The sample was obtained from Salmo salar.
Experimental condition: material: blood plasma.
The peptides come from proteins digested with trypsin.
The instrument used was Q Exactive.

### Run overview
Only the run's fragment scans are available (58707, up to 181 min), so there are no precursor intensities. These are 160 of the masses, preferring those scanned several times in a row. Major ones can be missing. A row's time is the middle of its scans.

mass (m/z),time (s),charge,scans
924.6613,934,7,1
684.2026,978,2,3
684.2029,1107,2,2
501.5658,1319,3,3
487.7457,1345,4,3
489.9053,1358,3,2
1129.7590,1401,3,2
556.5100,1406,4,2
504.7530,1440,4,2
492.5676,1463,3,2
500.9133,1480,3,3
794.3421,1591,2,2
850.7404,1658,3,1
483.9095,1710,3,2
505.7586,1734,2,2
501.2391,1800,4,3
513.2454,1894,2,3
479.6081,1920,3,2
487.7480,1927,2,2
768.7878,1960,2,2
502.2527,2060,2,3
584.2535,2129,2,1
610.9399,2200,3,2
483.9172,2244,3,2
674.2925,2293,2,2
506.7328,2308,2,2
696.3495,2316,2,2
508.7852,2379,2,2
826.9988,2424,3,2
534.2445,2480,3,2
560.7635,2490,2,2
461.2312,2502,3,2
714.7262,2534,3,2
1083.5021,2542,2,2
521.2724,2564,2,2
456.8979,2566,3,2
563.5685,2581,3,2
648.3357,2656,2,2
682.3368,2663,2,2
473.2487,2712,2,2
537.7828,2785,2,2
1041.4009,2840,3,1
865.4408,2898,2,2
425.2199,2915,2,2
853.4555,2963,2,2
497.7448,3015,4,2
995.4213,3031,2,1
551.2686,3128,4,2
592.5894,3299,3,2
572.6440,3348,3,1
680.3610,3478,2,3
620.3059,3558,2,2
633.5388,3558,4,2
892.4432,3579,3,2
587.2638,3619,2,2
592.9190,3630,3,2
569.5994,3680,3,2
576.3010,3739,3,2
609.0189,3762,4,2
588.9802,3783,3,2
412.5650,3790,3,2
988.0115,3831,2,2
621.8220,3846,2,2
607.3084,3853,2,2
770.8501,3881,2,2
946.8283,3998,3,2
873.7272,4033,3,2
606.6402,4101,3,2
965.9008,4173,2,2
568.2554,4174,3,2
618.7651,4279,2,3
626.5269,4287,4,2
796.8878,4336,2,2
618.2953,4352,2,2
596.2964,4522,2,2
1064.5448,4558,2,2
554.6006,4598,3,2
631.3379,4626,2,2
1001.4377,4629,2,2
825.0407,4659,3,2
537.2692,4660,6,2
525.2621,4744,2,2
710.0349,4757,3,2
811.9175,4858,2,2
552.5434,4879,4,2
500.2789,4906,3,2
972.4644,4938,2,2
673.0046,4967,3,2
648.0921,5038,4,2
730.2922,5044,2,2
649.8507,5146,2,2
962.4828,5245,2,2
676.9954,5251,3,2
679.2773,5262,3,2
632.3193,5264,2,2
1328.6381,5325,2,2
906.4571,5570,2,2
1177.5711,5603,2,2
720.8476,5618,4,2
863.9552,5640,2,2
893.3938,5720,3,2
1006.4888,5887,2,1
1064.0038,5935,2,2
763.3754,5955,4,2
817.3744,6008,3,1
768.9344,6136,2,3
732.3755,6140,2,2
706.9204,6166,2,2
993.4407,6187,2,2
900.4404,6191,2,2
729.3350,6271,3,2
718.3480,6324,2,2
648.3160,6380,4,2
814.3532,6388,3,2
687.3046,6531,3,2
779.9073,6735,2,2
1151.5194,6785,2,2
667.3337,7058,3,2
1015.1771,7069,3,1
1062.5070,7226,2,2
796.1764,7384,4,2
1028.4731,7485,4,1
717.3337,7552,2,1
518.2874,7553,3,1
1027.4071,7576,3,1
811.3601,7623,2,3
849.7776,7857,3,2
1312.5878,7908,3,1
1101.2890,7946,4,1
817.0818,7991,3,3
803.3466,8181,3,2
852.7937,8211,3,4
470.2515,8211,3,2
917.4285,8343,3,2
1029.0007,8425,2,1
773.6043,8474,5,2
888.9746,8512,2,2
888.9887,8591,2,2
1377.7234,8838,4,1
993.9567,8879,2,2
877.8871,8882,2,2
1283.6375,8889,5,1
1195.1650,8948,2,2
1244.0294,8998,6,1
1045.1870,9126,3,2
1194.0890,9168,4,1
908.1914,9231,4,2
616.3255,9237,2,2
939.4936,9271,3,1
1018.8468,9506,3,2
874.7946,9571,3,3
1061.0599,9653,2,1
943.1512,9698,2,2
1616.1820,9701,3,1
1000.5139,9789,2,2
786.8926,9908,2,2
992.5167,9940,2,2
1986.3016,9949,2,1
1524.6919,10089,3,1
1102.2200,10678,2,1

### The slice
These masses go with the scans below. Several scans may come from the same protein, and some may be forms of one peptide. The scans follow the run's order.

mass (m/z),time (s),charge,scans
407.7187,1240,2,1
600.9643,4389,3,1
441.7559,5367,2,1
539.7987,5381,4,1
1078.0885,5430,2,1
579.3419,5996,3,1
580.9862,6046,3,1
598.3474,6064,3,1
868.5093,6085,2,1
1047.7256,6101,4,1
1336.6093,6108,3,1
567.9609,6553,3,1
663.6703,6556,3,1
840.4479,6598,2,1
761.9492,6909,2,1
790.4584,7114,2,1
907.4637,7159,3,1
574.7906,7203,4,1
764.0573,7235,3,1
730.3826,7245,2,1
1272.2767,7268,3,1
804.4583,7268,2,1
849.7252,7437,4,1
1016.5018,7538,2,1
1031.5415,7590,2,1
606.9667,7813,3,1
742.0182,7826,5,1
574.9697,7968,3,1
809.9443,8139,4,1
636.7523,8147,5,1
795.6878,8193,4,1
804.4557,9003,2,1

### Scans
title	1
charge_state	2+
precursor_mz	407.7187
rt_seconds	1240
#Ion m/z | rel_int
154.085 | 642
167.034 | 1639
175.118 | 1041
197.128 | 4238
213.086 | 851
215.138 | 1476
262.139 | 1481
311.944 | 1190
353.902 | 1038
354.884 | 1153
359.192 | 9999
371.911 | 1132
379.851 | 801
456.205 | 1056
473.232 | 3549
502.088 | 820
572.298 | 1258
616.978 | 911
Rank 1: EIVNPDK, probability 95%
Matched peaks:
mz,ion
262.14,y2
359.19,y3
473.23,y4
572.30,y5
456.21,y4-17
215.14,a2
213.09,int PD

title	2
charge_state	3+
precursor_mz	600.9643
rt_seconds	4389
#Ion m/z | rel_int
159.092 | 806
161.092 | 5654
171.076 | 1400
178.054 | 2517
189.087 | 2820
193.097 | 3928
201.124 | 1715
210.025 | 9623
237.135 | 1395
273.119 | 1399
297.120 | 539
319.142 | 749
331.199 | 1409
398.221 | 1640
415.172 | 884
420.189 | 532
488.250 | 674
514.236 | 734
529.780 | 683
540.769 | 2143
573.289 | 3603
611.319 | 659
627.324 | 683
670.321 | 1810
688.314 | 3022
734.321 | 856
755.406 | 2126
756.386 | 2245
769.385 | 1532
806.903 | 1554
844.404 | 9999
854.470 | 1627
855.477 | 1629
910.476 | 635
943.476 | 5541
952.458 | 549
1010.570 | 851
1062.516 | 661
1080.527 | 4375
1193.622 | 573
Rank 1: TSTGNFLHVGVDSN(-nh3)ELK, probability 70%
Matched peaks:
mz,ion
573.29,y5
688.31,y6
844.40,y8
943.48,y9
1080.53,y10
540.77,y10(2+)
1193.62,y11
756.39,y14(2+)
806.90,y15(2+)
189.09,b2
1062.52,y10-18
171.08,b2-18
161.09,a2
237.14,int HV
273.12,int TGN
319.14,int GNF
398.22,int FLH
420.19,int TGNF

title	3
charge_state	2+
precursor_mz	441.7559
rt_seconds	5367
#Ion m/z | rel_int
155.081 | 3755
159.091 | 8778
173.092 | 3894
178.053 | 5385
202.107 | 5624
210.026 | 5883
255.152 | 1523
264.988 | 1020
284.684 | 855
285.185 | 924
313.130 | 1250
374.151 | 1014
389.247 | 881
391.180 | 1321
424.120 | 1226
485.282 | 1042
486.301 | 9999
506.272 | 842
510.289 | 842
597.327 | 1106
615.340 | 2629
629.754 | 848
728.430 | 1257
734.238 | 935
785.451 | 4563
Rank 1: PGLEPLTR, probability 99%
Matched peaks:
mz,ion
389.25,y3
486.30,y4
615.34,y5
728.43,y6
785.45,y7
155.08,b2
597.33,y5-18

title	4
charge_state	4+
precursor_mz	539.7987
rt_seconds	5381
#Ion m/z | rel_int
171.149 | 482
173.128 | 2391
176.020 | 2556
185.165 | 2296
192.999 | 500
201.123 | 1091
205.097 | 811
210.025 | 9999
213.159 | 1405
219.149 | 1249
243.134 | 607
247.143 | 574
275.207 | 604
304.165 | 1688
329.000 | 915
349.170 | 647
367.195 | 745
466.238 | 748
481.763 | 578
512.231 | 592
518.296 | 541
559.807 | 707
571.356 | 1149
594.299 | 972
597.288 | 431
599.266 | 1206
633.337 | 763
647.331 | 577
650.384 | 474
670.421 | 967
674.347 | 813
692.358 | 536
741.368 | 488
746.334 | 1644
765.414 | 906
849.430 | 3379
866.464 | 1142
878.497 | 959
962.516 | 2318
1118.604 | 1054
Rank 1: IVTGTGYVVFGVITTENEKK selected as M+1, probability 90%
Matched peaks:
mz,ion
275.21,y2
518.30,y4
647.33,y5
849.43,y7
962.52,y8
481.76,y8(2+)
1118.60,y10
559.81,y10(2+)
633.34,y11(2+)
213.16,b2
692.36,b7
674.35,b7-18
185.17,a2
304.17,int VFG

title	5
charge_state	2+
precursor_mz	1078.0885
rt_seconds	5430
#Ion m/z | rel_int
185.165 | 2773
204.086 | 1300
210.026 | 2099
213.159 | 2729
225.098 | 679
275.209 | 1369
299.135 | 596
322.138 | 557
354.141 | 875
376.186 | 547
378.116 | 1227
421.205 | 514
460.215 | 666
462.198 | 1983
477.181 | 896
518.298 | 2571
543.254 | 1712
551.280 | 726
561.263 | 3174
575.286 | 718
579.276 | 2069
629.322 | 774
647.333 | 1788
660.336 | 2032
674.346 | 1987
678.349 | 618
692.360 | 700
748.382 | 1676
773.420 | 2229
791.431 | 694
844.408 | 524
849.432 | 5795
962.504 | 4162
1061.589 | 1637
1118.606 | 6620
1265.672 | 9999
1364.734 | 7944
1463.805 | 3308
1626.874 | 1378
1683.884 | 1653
Rank 1: IVTGTGYVVFGVITTENEKK, probability 99%
Matched peaks:
mz,ion
275.21,y2
518.30,y4
647.33,y5
748.38,y6
849.43,y7
962.50,y8
1061.59,y9
1118.61,y10
1265.67,y11
1364.73,y12
1463.81,y13
1626.87,y14
1683.88,y15
213.16,b2
692.36,b7
791.43,b8
629.32,y5-18
674.35,b7-18
773.42,b8-18
185.17,a2
322.14,int TGY
421.21,int TGYV

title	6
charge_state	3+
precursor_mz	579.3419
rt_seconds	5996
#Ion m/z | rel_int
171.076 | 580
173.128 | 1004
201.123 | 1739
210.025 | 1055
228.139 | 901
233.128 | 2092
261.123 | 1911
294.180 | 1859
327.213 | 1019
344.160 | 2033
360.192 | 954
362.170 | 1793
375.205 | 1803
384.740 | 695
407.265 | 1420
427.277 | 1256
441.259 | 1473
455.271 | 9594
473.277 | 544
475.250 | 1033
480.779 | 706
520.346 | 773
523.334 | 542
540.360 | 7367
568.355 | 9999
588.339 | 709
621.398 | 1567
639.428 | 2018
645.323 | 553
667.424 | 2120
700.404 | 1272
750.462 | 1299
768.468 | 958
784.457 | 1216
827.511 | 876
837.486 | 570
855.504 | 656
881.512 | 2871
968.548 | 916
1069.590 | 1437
Rank 1: RGIQIVTSPYTILFK, probability 99%
Matched peaks:
mz,ion
294.18,y2
407.27,y3
520.35,y4
621.40,y5
784.46,y6
881.51,y7
441.26,y7(2+)
968.55,y8
1069.59,y9
327.21,b3
455.27,b4
228.14,b4(2+)
568.36,b5
667.42,b6
768.47,b7
384.74,b7(2+)
855.50,b8
750.46,b7-18
837.49,b8-18
427.28,a4
540.36,a5
639.43,a6
827.51,a8
173.13,int VT-28
201.12,int VT
233.13,int PY-28
261.12,int PY
344.16,int PYT-18
362.17,int PYT
588.34,int PYTIL

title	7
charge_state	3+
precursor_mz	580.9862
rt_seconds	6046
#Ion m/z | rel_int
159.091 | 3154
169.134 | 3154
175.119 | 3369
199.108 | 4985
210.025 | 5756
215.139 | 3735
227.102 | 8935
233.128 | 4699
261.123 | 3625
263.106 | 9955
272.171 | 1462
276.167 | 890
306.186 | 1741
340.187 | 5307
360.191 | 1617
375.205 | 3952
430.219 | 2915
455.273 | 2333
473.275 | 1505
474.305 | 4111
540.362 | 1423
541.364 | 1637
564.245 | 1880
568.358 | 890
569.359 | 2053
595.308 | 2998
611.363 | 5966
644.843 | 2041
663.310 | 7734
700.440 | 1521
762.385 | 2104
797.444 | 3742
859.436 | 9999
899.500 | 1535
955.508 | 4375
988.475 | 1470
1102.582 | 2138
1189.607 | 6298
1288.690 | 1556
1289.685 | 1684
Rank 1: LPEIVSFGTWHVVTR, probability 99%
Matched peaks:
mz,ion
175.12,y1
276.17,y2
474.31,y4
611.36,y5
306.19,y5(2+)
797.44,y6
955.51,y8
1102.58,y9
1189.61,y10
595.31,y10(2+)
1288.69,y11
644.84,y11(2+)
340.19,b3
159.09,Imm-W
1289.69,y11 isotope

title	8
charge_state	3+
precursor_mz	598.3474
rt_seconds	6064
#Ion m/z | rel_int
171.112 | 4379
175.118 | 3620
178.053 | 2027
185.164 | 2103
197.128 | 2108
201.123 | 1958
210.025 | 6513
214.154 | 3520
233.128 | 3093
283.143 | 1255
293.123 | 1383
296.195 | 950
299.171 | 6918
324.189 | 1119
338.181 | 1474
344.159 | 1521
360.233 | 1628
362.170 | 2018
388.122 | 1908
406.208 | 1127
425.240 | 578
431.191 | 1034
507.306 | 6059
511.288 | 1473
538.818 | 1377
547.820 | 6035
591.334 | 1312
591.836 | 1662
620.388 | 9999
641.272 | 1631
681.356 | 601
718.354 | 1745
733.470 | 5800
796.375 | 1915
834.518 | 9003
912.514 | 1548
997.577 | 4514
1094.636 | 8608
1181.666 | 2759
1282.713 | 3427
Rank 1: GIQIVTSPYTILFK(cam)R, probability 90%
Matched peaks:
mz,ion
175.12,y1
360.23,y2
507.31,y3
620.39,y4
733.47,y5
834.52,y6
997.58,y7
1094.64,y8
547.82,y8(2+)
1181.67,y9
591.33,y9(2+)
1282.71,y10
171.11,b2
299.17,b3
538.82,y8-18(2+)
201.12,int VT
344.16,int PYT-18
362.17,int PYT
591.84,y9(2+) isotope

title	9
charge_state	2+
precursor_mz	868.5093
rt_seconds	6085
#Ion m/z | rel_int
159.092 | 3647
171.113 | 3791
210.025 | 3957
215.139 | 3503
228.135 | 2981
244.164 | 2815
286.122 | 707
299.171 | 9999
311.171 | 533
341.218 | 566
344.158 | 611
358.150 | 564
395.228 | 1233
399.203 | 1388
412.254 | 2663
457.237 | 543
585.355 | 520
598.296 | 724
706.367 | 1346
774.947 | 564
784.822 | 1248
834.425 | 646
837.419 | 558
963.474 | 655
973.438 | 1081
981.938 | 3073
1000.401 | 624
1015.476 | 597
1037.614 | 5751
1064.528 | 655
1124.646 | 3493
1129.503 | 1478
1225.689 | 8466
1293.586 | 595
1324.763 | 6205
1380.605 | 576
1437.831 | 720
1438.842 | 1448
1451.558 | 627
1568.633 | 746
Relative to scan 8, this peptide measures about 57.02 Da lighter. The peaks in common include scan 8's b2 and b3. Shifted by that mass: that scan's y8 to 1037.61, y9 to 1124.65, y10 to 1225.69.
Rank 1: GIQIVTSPYTILFKR, probability 90%
Matched peaks:
mz,ion
1037.61,y8
1124.65,y9
1225.69,y10
1324.76,y11
1437.83,y12
171.11,b2
299.17,b3
412.25,b4
774.95,y13-17(2+)
395.23,b4-17
215.14,int TI
341.22,int QIV

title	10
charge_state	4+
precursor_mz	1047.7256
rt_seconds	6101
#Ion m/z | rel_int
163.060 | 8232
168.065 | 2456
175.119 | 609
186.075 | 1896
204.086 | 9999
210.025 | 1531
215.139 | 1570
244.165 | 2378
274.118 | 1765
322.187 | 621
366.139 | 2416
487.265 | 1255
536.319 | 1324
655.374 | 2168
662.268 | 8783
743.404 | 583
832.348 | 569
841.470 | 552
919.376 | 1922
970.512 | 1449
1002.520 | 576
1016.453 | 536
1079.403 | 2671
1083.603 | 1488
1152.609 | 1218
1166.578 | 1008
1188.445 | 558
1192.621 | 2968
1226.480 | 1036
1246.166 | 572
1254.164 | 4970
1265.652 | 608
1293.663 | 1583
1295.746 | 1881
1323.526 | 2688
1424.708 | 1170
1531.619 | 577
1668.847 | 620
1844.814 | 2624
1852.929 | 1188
Rank 1: NKEIAVSVEIMTPENITIFR carrying about 1882 Da of N-glycan of unsettled composition, taking the precursor as the M+2 isotope peak, probability 90%
Matched peaks:
mz,ion
175.12,y1
322.19,y2
536.32,y4
655.37,b6
841.47,b8
970.51,b9
1083.60,b10
1852.93,b17-17
168.07,HexNAc-2H2O oxonium
186.08,HexNAc-H2O oxonium
204.09,HexNAc oxonium
366.14,HexHexNAc oxonium
1152.61,Y0(2+)
1254.16,Y1(2+)

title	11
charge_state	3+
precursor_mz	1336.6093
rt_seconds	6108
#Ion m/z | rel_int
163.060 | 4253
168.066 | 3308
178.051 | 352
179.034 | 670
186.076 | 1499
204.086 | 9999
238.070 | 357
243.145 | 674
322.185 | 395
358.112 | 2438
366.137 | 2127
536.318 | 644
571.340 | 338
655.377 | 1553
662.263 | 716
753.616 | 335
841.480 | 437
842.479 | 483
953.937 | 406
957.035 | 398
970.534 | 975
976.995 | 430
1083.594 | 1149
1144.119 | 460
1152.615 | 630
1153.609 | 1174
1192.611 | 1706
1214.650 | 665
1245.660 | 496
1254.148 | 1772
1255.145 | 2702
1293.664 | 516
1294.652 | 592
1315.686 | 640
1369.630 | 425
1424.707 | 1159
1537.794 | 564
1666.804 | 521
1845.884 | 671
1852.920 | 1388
Rank 1: NKEIAVSVEIMTPEN(HexNAc2Hex8)ITIFR selected as M+1, probability 90%
Matched peaks:
mz,ion
322.19,y2
536.32,y4
243.15,b2
655.38,b6
841.48,b8
970.53,b9
1083.59,b10
1214.65,b11
1315.69,b12
1852.92,b17-17
168.07,HexNAc-2H2O oxonium
186.08,HexNAc-H2O oxonium
204.09,HexNAc oxonium
366.14,HexHexNAc oxonium
1152.62,Y0(2+)
1254.15,Y1(2+)
842.48,b8 isotope

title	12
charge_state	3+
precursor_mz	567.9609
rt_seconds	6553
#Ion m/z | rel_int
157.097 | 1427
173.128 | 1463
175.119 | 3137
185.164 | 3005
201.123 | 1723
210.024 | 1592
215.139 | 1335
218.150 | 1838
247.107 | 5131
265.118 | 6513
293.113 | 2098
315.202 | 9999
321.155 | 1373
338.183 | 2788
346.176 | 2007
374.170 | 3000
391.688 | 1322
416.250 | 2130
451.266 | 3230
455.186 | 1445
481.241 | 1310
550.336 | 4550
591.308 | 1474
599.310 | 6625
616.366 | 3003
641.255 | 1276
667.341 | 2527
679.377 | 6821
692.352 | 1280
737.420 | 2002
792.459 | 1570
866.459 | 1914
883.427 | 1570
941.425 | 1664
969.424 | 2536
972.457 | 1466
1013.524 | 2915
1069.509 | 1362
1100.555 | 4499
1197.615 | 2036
Rank 1: EYVLPSFEVSLTPAK plus a sodium ion in place of a proton (+21.982 Da), site not determined, probability 90%
Matched peaks:
mz,ion
218.15,y2
315.20,y3
416.25,y4
616.37,y6
866.46,y8
1013.52,y9
1100.56,y10
1197.62,y11
599.31,y11(2+)
293.11,b2
201.12,y2-17
374.17,b3-18
969.42,b8-18
265.12,a2
215.14,int LT

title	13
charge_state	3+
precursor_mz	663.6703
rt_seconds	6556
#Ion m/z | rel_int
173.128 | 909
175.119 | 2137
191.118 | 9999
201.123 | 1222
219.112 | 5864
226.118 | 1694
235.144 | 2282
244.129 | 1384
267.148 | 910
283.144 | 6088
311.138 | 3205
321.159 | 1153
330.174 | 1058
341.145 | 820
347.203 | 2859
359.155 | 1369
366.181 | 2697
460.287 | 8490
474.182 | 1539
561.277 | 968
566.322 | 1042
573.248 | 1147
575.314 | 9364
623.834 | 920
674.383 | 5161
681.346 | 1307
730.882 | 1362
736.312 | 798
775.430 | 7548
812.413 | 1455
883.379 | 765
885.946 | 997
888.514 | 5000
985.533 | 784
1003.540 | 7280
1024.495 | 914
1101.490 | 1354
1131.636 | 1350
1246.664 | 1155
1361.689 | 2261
Rank 1: AFFYVDDKDLTVDITAR, probability 99%
Matched peaks:
mz,ion
175.12,y1
347.20,y3
460.29,y4
575.31,y5
674.38,y6
775.43,y7
888.51,y8
1003.54,y9
1131.64,y10
566.32,y10(2+)
1246.66,y11
623.83,y11(2+)
1361.69,y12
681.35,y12(2+)
730.88,y13(2+)
812.41,y14(2+)
885.95,y15(2+)
219.11,b2
366.18,b3
1101.49,b9
330.17,y3-17
985.53,y9-18
191.12,a2
173.13,int TV-28
201.12,int TV
244.13,int DK
283.14,int FY-28
311.14,int FY
359.16,int DDK
474.18,int DDKD

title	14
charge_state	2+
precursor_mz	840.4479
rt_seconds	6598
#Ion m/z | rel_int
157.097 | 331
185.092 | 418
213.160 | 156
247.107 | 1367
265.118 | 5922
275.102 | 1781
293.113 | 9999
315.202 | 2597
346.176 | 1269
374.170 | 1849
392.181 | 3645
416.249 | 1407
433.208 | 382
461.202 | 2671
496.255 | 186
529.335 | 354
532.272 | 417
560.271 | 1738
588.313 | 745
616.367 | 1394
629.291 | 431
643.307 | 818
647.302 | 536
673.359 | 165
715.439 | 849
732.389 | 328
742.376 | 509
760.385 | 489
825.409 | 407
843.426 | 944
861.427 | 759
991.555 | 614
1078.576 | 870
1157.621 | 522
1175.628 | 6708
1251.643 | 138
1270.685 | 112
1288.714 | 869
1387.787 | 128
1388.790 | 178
Against scan 12, this peptide measures about 21.98 Da lighter. The peaks in common include scan 12's b2, y3, y4 and y6. Shifted by that mass, divided by the ion's charge: scan 12's y10 to 1078.58, y11 to 1175.63, y11(2+) to 588.31.
Rank 1: EYVLPSFEVSLTPAK, probability 99%
Matched peaks:
mz,ion
315.20,y3
416.25,y4
529.34,y5
616.37,y6
715.44,y7
1078.58,y10
1175.63,y11
588.31,y11(2+)
1288.71,y12
1387.79,y13
293.11,b2
392.18,b3
1157.62,y11-18
275.10,b2-18
374.17,b3-18
265.12,a2
157.10,int PS-28
185.09,int PS
213.16,int VL
461.20,int PSFE
560.27,int PSFEV
647.30,int PSFEVS
1388.79,y13 isotope

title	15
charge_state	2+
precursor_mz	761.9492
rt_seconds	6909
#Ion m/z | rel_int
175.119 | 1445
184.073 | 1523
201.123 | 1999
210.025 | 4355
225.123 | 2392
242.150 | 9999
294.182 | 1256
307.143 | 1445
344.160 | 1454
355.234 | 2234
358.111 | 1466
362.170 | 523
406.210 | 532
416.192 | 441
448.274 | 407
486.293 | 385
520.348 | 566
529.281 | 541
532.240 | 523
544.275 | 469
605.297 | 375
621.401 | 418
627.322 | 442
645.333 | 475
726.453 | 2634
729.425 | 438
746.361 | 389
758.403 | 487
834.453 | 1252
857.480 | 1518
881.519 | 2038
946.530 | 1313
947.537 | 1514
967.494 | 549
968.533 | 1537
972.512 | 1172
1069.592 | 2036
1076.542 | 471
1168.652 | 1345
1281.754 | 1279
Against scan 6, the neutral mass is about 213.12 Da lighter. Shared peaks include scan 6's y2, y4, y5, y7, y8 and y9. Shifted by that mass: scan 6's b4 to 242.15 (b2 here), b5 to 355.23 (b3 here).
Rank 1: IQIVTSPYTILFK, probability 99%
Matched peaks:
mz,ion
294.18,y2
520.35,y4
621.40,y5
881.52,y7
968.53,y8
1069.59,y9
1168.65,y10
1281.75,y11
242.15,b2
355.23,b3
225.12,b2-17
201.12,int VT
344.16,int PYT-18
362.17,int PYT

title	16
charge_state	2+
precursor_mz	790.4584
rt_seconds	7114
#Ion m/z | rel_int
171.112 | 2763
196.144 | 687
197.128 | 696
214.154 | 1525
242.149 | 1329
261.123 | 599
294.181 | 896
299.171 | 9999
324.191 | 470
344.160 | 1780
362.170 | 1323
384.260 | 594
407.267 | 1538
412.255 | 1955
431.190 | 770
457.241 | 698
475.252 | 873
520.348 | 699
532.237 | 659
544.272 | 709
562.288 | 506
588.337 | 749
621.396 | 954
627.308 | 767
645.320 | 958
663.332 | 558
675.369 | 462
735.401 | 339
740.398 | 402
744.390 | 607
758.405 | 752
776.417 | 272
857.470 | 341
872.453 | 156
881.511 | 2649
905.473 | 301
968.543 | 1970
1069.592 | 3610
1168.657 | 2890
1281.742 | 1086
Relative to scan 15, the neutral mass is about 57.02 Da heavier. Recurring here: scan 15's y2, y4, y5, y7, y8, y9, y10 and y11. Shifted by that mass: that scan's b2 to 299.17 (b3 here), b3 to 412.26 (b4 here).
Rank 1: GIQIVTSPYTILFK, probability 99%
Matched peaks:
mz,ion
294.18,y2
407.27,y3
520.35,y4
621.40,y5
881.51,y7
968.54,y8
1069.59,y9
1168.66,y10
1281.74,y11
171.11,b2
299.17,b3
412.26,b4
384.26,a4
214.15,int IQ-28
242.15,int IQ
261.12,int PY
344.16,int PYT-18
362.17,int PYT
475.25,int PYTI
588.34,int PYTIL
735.40,int PYTILF

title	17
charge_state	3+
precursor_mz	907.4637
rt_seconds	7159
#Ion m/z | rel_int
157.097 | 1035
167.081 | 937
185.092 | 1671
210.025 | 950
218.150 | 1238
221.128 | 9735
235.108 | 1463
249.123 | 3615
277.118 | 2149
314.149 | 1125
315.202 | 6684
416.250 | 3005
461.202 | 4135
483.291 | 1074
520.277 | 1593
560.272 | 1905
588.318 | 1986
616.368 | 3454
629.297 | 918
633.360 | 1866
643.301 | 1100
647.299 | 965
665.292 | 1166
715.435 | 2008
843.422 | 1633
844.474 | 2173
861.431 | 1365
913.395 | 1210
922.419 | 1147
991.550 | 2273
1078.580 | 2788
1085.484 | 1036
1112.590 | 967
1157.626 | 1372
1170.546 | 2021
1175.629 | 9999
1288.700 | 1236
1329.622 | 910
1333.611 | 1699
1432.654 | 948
Against scan 14, this peptide measures about 1040.49 Da heavier. Shared peaks include scan 14's y3, y4, y6, y7, y10, y11, y11(2+) and y12. Shifted by that mass: that scan's b3 to 1432.65 (b12 here).
Rank 1: TFSSDFEVKEYVLPSFEVSLTPAK, probability 99%
Matched peaks:
mz,ion
218.15,y2
315.20,y3
416.25,y4
616.37,y6
715.44,y7
844.47,y8
991.55,y9
1078.58,y10
1175.63,y11
588.32,y11(2+)
1288.70,y12
249.12,b2
913.40,b8
1432.65,b12
1157.63,y11-18
221.13,a2
157.10,int PS-28
167.08,int PS-18
185.09,int PS
235.11,int FS
277.12,int FE
461.20,int PSFE
520.28,int VKEY
560.27,int PSFEV
647.30,int PSFEVS

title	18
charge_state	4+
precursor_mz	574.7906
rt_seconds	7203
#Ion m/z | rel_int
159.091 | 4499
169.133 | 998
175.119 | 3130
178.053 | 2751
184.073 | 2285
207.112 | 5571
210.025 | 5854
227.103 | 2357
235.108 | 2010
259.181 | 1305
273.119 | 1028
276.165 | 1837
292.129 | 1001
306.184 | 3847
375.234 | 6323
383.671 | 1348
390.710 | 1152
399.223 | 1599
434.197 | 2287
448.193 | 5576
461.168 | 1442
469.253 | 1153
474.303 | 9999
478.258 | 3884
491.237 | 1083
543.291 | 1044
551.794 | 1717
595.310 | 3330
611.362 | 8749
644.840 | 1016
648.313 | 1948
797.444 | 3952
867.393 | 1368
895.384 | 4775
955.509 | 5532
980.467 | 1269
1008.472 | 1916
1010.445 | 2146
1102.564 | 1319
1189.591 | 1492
Relative to scan 7, this peptide measures about 555.20 Da heavier. The peaks in common include that scan's y4, y5, y5(2+), y6, y8, y9, y10(2+) and y11(2+). Shifted by that mass: scan 7's b3 to 895.38 (b8 here).
Rank 1: SGQFNLPEIVSFGTWHVVTR with a sodium ion in place of a proton (+21.982 Da) (unlocalised), probability 90%
Matched peaks:
mz,ion
175.12,y1
276.17,y2
375.23,y3
474.30,y4
611.36,y5
306.18,y5(2+)
797.44,y6
399.22,y6(2+)
955.51,y8
478.26,y8(2+)
1102.56,y9
551.79,y9(2+)
595.31,y10(2+)
644.84,y11(2+)
273.12,b3
895.38,b8
1008.47,b9
390.71,y6-17(2+)
469.25,y8-18(2+)
867.39,a8
207.11,int SF-28
235.11,int SF
292.13,int SFG
159.09,Imm-W

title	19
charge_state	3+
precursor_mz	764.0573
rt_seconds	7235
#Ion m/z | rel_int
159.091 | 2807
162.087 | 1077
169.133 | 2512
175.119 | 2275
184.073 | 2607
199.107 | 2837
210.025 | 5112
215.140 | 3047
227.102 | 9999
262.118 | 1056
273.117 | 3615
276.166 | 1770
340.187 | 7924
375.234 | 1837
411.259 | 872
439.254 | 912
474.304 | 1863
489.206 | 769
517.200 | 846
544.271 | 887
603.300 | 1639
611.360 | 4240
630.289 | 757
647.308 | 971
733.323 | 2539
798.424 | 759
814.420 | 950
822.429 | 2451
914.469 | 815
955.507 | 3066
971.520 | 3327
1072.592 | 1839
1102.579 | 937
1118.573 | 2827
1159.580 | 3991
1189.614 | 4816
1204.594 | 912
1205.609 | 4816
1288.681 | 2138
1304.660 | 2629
Compared with scan 18, the neutral mass is about 5.98 Da lighter. Shared peaks include scan 18's b3, y1, y2, y3, y4 and y5.
Rank 1: SGQFNLPEIVSFGTW(ox)HVVTR, probability 65%
Matched peaks:
mz,ion
175.12,y1
276.17,y2
375.23,y3
474.30,y4
611.36,y5
914.47,y7
971.52,y8
1118.57,y9
1205.61,y10
603.30,y10(2+)
1304.66,y11
822.43,y14(2+)
273.12,b3
647.31,b6
517.20,b5-17
630.29,b6-17
340.19,int LPE
439.25,int PEIV
159.09,Imm-W

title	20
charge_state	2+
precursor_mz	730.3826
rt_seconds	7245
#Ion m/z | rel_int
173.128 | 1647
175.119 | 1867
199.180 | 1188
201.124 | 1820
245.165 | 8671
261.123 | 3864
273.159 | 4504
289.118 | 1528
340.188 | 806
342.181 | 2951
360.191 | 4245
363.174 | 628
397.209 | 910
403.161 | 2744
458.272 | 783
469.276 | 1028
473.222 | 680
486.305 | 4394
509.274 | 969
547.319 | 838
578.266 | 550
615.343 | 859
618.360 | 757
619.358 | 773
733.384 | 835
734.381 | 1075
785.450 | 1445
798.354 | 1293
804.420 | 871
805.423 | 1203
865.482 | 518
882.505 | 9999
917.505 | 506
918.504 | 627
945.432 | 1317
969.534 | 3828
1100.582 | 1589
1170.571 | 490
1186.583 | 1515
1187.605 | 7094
Relative to scan 3, the neutral mass is about 577.25 Da heavier. Shared peaks include that scan's y4, y5 and y7.
Rank 1: (+26)-VFSMSPGLEPLTR, probability 80%
Matched peaks:
mz,ion
175.12,y1
486.31,y4
615.34,y5
785.45,y7
882.51,y8
969.53,y9
1100.58,y10
1187.61,y11
273.16,b2
360.19,b3
578.27,b5
469.28,y4-17
865.48,y8-17
1170.57,y11-17
342.18,b3-18
473.22,b4-18
245.17,a2
340.19,int LEP
397.21,int PGLE
403.16,int SMSP

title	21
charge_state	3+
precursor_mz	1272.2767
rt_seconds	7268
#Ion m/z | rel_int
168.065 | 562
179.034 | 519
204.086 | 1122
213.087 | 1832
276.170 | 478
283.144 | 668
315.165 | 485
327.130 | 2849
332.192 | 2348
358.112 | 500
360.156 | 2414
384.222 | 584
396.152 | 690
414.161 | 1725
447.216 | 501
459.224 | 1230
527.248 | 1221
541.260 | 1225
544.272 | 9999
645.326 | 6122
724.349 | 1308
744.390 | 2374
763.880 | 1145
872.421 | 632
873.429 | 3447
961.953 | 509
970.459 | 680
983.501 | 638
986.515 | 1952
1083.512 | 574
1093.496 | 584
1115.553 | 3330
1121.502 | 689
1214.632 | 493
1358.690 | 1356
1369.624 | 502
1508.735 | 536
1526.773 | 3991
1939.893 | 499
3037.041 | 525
Rank 1: YFKPGM(ox)PFDVSVYITNPDNSPASGVEIEVTPDNAK, probability 85%
Matched peaks:
mz,ion
332.19,y3
447.22,y4
544.27,y5
645.33,y6
744.39,y7
873.43,y8
986.52,y9
1115.55,y10
1214.63,y11
1358.69,y13
1526.77,y15
763.88,y15(2+)
1939.89,y19
970.46,y19(2+)
315.17,y3-17
527.25,y5-17
1508.74,y15-18
961.95,y19-17(2+)
872.42,b15-18(2+)
283.14,a2
213.09,int PD
276.17,int FK
327.13,int NPD
360.16,int PFD
414.16,int PDNS
459.22,int PFDV
541.26,int PASGVE

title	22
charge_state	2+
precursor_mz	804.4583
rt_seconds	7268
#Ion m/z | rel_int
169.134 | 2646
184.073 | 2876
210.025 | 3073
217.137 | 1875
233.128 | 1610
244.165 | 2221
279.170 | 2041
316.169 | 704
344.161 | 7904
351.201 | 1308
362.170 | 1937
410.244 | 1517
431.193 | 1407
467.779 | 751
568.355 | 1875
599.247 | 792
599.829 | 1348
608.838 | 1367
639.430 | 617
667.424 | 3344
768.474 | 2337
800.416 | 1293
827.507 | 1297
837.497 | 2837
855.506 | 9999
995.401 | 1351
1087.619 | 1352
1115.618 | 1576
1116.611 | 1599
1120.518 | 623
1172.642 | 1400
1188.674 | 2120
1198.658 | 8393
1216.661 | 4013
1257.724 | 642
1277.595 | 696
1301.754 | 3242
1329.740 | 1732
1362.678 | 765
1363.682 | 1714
Compared with scan 6, this peptide measures about 128.10 Da lighter. Recurring here: that scan's b5, b6, b7 and b8. Shifted by that mass: scan 6's y3 to 279.17 (y2 here).
Rank 1: RGIQIVTSPYTILF, probability 99%
Matched peaks:
mz,ion
279.17,y2
568.36,b5
667.42,b6
768.47,b7
855.51,b8
1115.62,b10
1216.66,b11
608.84,b11(2+)
1329.74,b12
837.50,b8-18
467.78,b9-18(2+)
1198.66,b11-18
599.83,b11-18(2+)
639.43,a6
827.51,a8
1087.62,a10
1188.67,a11
1301.75,a12
344.16,int PYT-18
362.17,int PYT
1116.61,b10 isotope

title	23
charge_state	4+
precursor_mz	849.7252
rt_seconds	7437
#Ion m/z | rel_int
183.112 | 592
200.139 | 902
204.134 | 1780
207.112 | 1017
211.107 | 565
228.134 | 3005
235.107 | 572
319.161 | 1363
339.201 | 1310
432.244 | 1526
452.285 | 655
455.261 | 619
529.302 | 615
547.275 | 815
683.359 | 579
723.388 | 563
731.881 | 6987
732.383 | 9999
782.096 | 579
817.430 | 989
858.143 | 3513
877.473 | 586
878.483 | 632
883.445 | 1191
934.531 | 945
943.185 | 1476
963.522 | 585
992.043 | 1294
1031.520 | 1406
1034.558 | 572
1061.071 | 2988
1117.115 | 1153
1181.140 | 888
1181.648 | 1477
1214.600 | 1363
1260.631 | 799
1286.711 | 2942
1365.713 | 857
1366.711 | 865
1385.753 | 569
Rank 1: INLNLGPTPIQ(deam)IHDLTYMFLSRGQLVKVGR selected as M+1, probability 60%; else INLNLGPTPIQIHDLTYMFLSRGQLVKVGR selected as M+2, probability 25%
Deamidation and a 13C precursor both add about 1 Da.
Matched peaks, taking the likeliest candidate:
mz,ion
934.53,y16(2+)
992.04,y17(2+)
1117.12,y19(2+)
1286.71,y22(2+)
858.14,y22(3+)
1385.75,y24(2+)
943.19,y25(3+)
228.13,b2
455.26,b4
211.11,b2-17
200.14,a2

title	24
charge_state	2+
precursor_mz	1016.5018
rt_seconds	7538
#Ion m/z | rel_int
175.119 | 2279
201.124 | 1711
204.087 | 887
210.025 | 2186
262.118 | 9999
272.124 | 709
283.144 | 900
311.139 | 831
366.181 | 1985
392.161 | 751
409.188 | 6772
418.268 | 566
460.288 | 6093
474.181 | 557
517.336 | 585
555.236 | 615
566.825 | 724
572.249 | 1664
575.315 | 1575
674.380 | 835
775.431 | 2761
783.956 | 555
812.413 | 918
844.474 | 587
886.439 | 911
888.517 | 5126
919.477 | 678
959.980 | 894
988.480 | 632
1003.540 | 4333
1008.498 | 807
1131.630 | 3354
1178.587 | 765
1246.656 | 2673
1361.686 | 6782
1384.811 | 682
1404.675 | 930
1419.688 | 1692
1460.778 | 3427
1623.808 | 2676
Relative to scan 13, the neutral mass is about 43.00 Da heavier. The peaks in common include scan 13's y6, y7, y8, y9, y10, y11, y12 and y14(2+). Moved by the same mass: scan 13's b2 to 262.12, b3 to 409.19.
Rank 1: (carb)-AFFYVDDKDLTVDITAR, probability 90%
Matched peaks:
mz,ion
175.12,y1
460.29,y4
575.32,y5
674.38,y6
775.43,y7
888.52,y8
1003.54,y9
1131.63,y10
1246.66,y11
1361.69,y12
1460.78,y13
1623.81,y14
812.41,y14(2+)
262.12,b2
409.19,b3
572.25,b4
201.12,int TV
283.14,int FY-28
311.14,int FY
474.18,int DDKD

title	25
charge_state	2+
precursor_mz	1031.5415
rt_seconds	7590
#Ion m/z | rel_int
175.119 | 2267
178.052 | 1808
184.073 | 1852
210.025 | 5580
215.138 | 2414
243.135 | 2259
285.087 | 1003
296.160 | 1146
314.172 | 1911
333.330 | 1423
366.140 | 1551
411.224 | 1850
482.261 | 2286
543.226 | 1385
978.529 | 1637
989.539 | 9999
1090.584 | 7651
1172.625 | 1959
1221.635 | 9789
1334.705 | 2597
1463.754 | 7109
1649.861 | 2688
Rank 1: EIAVSVEIMTPENITIFR, probability 90%
Matched peaks:
mz,ion
175.12,y1
989.54,y8
1090.58,y9
1221.64,y10
1334.71,y11
1463.75,y12
1649.86,y14
243.14,b2
314.17,b3
296.16,b3-18
482.26,b5-18
215.14,a2

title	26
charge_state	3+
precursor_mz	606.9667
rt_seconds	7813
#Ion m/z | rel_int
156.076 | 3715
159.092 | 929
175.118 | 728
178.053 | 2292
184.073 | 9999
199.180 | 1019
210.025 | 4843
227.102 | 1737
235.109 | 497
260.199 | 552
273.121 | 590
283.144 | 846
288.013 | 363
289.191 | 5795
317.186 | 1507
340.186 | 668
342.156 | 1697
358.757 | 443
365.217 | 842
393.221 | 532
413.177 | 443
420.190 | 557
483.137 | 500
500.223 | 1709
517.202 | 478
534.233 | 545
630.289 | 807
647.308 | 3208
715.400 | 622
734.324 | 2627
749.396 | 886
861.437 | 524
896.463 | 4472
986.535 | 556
Rank 1: SGQFNLPEIVSFGTWH, probability 99%
Matched peaks:
mz,ion
156.08,y1
342.16,y2
500.22,y4
734.32,y6
273.12,b3
420.19,b4
534.23,b5
647.31,b6
517.20,b5-17
630.29,b6-17
340.19,int LPE
159.09,Imm-W

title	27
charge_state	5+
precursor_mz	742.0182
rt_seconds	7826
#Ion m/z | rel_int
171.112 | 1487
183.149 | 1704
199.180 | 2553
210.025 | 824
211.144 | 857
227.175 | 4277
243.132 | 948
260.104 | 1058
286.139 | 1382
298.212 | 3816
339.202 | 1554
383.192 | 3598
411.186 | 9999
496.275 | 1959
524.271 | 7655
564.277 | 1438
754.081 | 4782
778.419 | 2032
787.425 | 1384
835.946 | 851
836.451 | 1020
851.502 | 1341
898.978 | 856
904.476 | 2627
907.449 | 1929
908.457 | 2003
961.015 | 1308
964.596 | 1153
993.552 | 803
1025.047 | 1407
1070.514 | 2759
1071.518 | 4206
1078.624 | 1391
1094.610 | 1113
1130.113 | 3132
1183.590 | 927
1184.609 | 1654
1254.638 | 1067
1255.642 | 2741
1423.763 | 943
Rank 1: IGDPIKINLNLGPTPIQIHDLTYMFLSRGQLVK selected as M+1, probability 90%
Matched peaks:
mz,ion
835.95,y14(2+)
904.48,y15(2+)
961.02,y16(2+)
1025.05,y17(2+)
1130.11,y19(2+)
787.43,y20(3+)
171.11,b2
286.14,b3
383.19,b4
496.28,b5
851.50,b8
1078.62,b10
339.20,int PIQ
836.45,y14(2+) isotope

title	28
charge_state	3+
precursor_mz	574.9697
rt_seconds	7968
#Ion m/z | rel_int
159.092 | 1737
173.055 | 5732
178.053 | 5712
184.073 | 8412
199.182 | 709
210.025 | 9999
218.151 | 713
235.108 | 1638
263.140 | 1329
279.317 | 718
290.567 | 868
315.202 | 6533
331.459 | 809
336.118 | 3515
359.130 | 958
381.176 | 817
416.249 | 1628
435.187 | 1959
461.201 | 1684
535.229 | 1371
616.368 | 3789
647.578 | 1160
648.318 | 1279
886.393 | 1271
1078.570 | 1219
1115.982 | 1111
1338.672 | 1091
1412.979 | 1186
Against scan 14, the neutral mass is about 43.01 Da heavier. Shared peaks include that scan's y3, y4, y6 and y10. Moved by the same mass: that scan's b2 to 336.12, b3 to 435.19.
Rank 1: (carb)-EYVLPSFEVSLTPAK, probability 90%
Matched peaks:
mz,ion
218.15,y2
315.20,y3
416.25,y4
616.37,y6
1078.57,y10
173.06,b1
336.12,b2
435.19,b3
461.20,int PSFE

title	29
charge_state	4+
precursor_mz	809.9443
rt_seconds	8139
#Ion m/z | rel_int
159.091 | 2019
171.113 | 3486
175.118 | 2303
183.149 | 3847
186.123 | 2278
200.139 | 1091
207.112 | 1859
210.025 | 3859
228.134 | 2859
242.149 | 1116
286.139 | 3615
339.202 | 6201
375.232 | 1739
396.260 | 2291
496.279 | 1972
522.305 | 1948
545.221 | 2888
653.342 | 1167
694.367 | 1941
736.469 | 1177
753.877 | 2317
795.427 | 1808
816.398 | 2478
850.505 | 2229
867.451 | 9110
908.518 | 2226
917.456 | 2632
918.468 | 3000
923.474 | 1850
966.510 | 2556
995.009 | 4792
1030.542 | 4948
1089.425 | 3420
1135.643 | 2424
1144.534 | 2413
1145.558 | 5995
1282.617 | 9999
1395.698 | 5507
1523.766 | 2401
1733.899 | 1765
Rank 1: IGDPIK(cam)INLNLGPTPIQIHDLTYMFLSR, probability 70%
Matched peaks:
mz,ion
175.12,y1
375.23,y3
522.31,y4
653.34,y5
816.40,y6
917.46,y7
1030.54,y8
1145.56,y9
1282.62,y10
1395.70,y11
1523.77,y12
1733.90,y14
867.45,y14(2+)
966.51,y16(2+)
995.01,y17(2+)
171.11,b2
286.14,b3
496.28,b5
908.52,b8
1135.64,b10
753.88,y12-17(2+)
200.14,int IN-28
228.13,int IN
242.15,int IQ
339.20,int PIQ
396.26,int PIK(cam)
736.47,int PIK(cam)INL
918.47,y7 isotope

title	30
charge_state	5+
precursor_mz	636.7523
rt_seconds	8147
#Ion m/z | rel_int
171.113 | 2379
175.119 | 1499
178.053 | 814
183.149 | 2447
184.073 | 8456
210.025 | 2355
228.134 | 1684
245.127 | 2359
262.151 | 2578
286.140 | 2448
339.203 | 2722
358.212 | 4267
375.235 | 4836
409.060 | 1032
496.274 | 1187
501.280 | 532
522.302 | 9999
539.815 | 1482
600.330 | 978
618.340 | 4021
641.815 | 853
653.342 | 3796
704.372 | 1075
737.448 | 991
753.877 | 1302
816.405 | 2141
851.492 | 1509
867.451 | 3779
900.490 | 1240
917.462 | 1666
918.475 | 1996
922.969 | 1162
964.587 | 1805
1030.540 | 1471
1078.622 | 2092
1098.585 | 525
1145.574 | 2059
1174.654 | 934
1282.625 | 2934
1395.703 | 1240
Rank 1: IGDPIKINLNLGPTPIQIHDLTYMFLSR, probability 99%
Matched peaks:
mz,ion
175.12,y1
262.15,y2
375.24,y3
522.30,y4
653.34,y5
816.41,y6
917.46,y7
1030.54,y8
1145.57,y9
1282.63,y10
641.82,y10(2+)
1395.70,y11
867.45,y14(2+)
171.11,b2
286.14,b3
496.27,b5
737.45,b7
851.49,b8
964.59,b9
1078.62,b10
539.82,b10(2+)
245.13,y2-17
358.21,y3-17
753.88,y12-17(2+)
228.13,int IN
339.20,int PIQ
704.37,int PIQIHD

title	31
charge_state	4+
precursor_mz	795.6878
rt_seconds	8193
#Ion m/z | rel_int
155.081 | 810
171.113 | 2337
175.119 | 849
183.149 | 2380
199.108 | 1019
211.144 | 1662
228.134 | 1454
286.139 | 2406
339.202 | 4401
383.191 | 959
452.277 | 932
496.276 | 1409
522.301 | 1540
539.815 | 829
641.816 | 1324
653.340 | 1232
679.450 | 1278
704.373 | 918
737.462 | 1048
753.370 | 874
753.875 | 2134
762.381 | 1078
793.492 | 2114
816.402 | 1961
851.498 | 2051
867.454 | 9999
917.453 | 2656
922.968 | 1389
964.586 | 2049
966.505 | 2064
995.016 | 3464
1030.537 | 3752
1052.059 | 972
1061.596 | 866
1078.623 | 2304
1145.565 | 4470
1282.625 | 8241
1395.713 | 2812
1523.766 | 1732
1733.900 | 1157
Same neutral mass as scan 30, at another charge. The peaks in common include scan 30's y6, y7, y8, y9, y10, y10(2+), y11 and y14(2+).
Rank 1: IGDPIKINLNLGPTPIQIHDLTYMFLSR, probability 99%
Matched peaks:
mz,ion
175.12,y1
522.30,y4
653.34,y5
816.40,y6
917.45,y7
1030.54,y8
1145.57,y9
1282.63,y10
641.82,y10(2+)
1395.71,y11
1523.77,y12
762.38,y12(2+)
1733.90,y14
867.45,y14(2+)
966.51,y16(2+)
995.02,y17(2+)
171.11,b2
286.14,b3
383.19,b4
496.28,b5
737.46,b7
851.50,b8
964.59,b9
1078.62,b10
539.82,b10(2+)
753.88,y12-17(2+)
1061.60,b10-17
155.08,int GP
183.15,int PI-28
199.11,int PT
211.14,int PI
228.13,int IN
339.20,int PIQ
679.45,int PIKINL
704.37,int PIQIHD

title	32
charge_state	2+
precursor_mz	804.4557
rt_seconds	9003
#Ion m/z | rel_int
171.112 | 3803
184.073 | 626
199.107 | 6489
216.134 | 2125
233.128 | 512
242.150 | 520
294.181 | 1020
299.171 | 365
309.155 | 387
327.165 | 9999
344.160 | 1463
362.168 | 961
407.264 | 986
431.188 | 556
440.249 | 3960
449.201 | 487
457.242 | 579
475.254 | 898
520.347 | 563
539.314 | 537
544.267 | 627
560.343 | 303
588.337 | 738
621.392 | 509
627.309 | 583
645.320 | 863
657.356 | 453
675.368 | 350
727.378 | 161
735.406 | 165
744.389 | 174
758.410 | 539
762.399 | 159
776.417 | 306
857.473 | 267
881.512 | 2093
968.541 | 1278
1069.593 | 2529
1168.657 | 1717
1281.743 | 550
Against scan 16, this peptide measures about 27.99 Da heavier. The peaks in common include that scan's y3, y4, y5, y7, y8, y9, y10 and y11. Shifted by that mass: that scan's b2 to 199.11, b3 to 327.17, b4 to 440.25.
Rank 1: (fo)-GIQIVTSPYTILFK, probability 90%
Matched peaks:
mz,ion
294.18,y2
407.26,y3
520.35,y4
621.39,y5
881.51,y7
968.54,y8
1069.59,y9
1168.66,y10
1281.74,y11
199.11,b2
327.17,b3
440.25,b4
539.31,b5
309.16,b3-18
171.11,a2
299.17,a3
242.15,int IQ
344.16,int PYT-18
362.17,int PYT
449.20,int TSPY
475.25,int PYTI
588.34,int PYTIL
735.41,int PYTILF

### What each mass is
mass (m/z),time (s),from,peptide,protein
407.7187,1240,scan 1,EIVNPDK,Complement C3 (A0A1S3QRL5)
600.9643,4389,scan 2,TSTGNFLHVGVDSN(-nh3)ELK (uncertain),"Complement C3 (A0A1S3QRL5), if the peptide is right"
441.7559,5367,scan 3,PGLEPLTR,Complement C3 (A0A1S3QRL5)
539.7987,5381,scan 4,IVTGTGYVVFGVITTENEKK selected as M+1,Complement C3 (A0A1S3QRL5)
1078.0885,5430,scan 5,IVTGTGYVVFGVITTENEKK,Complement C3 (A0A1S3QRL5)
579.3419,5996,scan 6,RGIQIVTSPYTILFK,Complement C3 (A0A1S3QRL5)
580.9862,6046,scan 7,LPEIVSFGTWHVVTR,Complement C3 (A0A1S3QRL5)
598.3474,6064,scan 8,GIQIVTSPYTILFK(cam)R,Complement C3 (A0A1S3QRL5)
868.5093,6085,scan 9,GIQIVTSPYTILFKR,Complement C3 (A0A1S3QRL5)
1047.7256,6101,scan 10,"NKEIAVSVEIMTPENITIFR with an N-glycan of about 1882 Da, composition not settled, taking the precursor as the M+2 isotope peak",Complement C3 (A0A1S3QRL5)
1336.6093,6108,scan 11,NKEIAVSVEIMTPEN(HexNAc2Hex8)ITIFR selected as M+1,Complement C3 (A0A1S3QRL5)
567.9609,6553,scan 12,EYVLPSFEVSLTPAK with a sodium ion in place of a proton (+21.982 Da); the site is not settled,Complement C3 (A0A1S3QRL5)
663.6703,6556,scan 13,AFFYVDDKDLTVDITAR,Complement C3 (A0A1S3QRL5)
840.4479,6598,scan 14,EYVLPSFEVSLTPAK,Complement C3 (A0A1S3QRL5)
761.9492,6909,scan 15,IQIVTSPYTILFK,Complement C3 (A0A1S3QRL5)
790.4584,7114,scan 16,GIQIVTSPYTILFK,Complement C3 (A0A1S3QRL5)
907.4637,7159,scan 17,TFSSDFEVKEYVLPSFEVSLTPAK,Complement C3 (A0A1S3QRL5)
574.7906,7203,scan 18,SGQFNLPEIVSFGTWHVVTR with a sodium ion in place of a proton (+21.982 Da); the site is not settled,Complement C3 (A0A1S3QRL5)
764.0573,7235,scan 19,SGQFNLPEIVSFGTW(ox)HVVTR (uncertain),"Complement C3 (A0A1S3QRL5), if the peptide is right"
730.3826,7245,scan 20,(+26)-VFSMSPGLEPLTR (uncertain),"Complement C3 (A0A1S3QRL5), if the peptide is right"
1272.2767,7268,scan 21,YFKPGM(ox)PFDVSVYITNPDNSPASGVEIEVTPDNAK,Complement C3 (A0A1S3QRL5)
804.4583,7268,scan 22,RGIQIVTSPYTILF,Complement C3 (A0A1S3QRL5)
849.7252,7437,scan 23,INLNLGPTPIQ(deam)IHDLTYMFLSRGQLVKVGR selected as M+1 (uncertain),Complement C3 (A0A1S3QRL5)
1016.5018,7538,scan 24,(carb)-AFFYVDDKDLTVDITAR,Complement C3 (A0A1S3QRL5)
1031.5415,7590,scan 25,EIAVSVEIMTPENITIFR,Complement C3 (A0A1S3QRL5)
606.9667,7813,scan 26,SGQFNLPEIVSFGTWH,Complement C3 (A0A1S3QRL5)
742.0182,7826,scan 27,IGDPIKINLNLGPTPIQIHDLTYMFLSRGQLVK selected as M+1,Complement C3 (A0A1S3QRL5)
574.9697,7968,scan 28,(carb)-EYVLPSFEVSLTPAK,Complement C3 (A0A1S3QRL5)
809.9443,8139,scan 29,IGDPIK(cam)INLNLGPTPIQIHDLTYMFLSR (uncertain),"Complement C3 (A0A1S3QRL5), if the peptide is right"
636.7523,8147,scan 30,IGDPIKINLNLGPTPIQIHDLTYMFLSR,Complement C3 (A0A1S3QRL5)
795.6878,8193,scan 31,IGDPIKINLNLGPTPIQIHDLTYMFLSR,Complement C3 (A0A1S3QRL5)
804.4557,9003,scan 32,(fo)-GIQIVTSPYTILFK,Complement C3 (A0A1S3QRL5)

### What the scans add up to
- Scans 1, 3, 4, 5, 6, 7, 8, 9, 10, 11, 12, 13, 14, 15, 16, 17, 18, 21, 22, 23, 24, 25, 26, 27, 28, 30, 31 and 32: 20 peptides of Complement C3 (LOC106595495, A0A1S3QRL5). These scans cover residues 157-164, 175-201, 205-224, 232-272, 278-297, 357-372, 376-410 and 477-512 of its 1664 residues. Scans 2, 19, 20 and 29 may belong here too.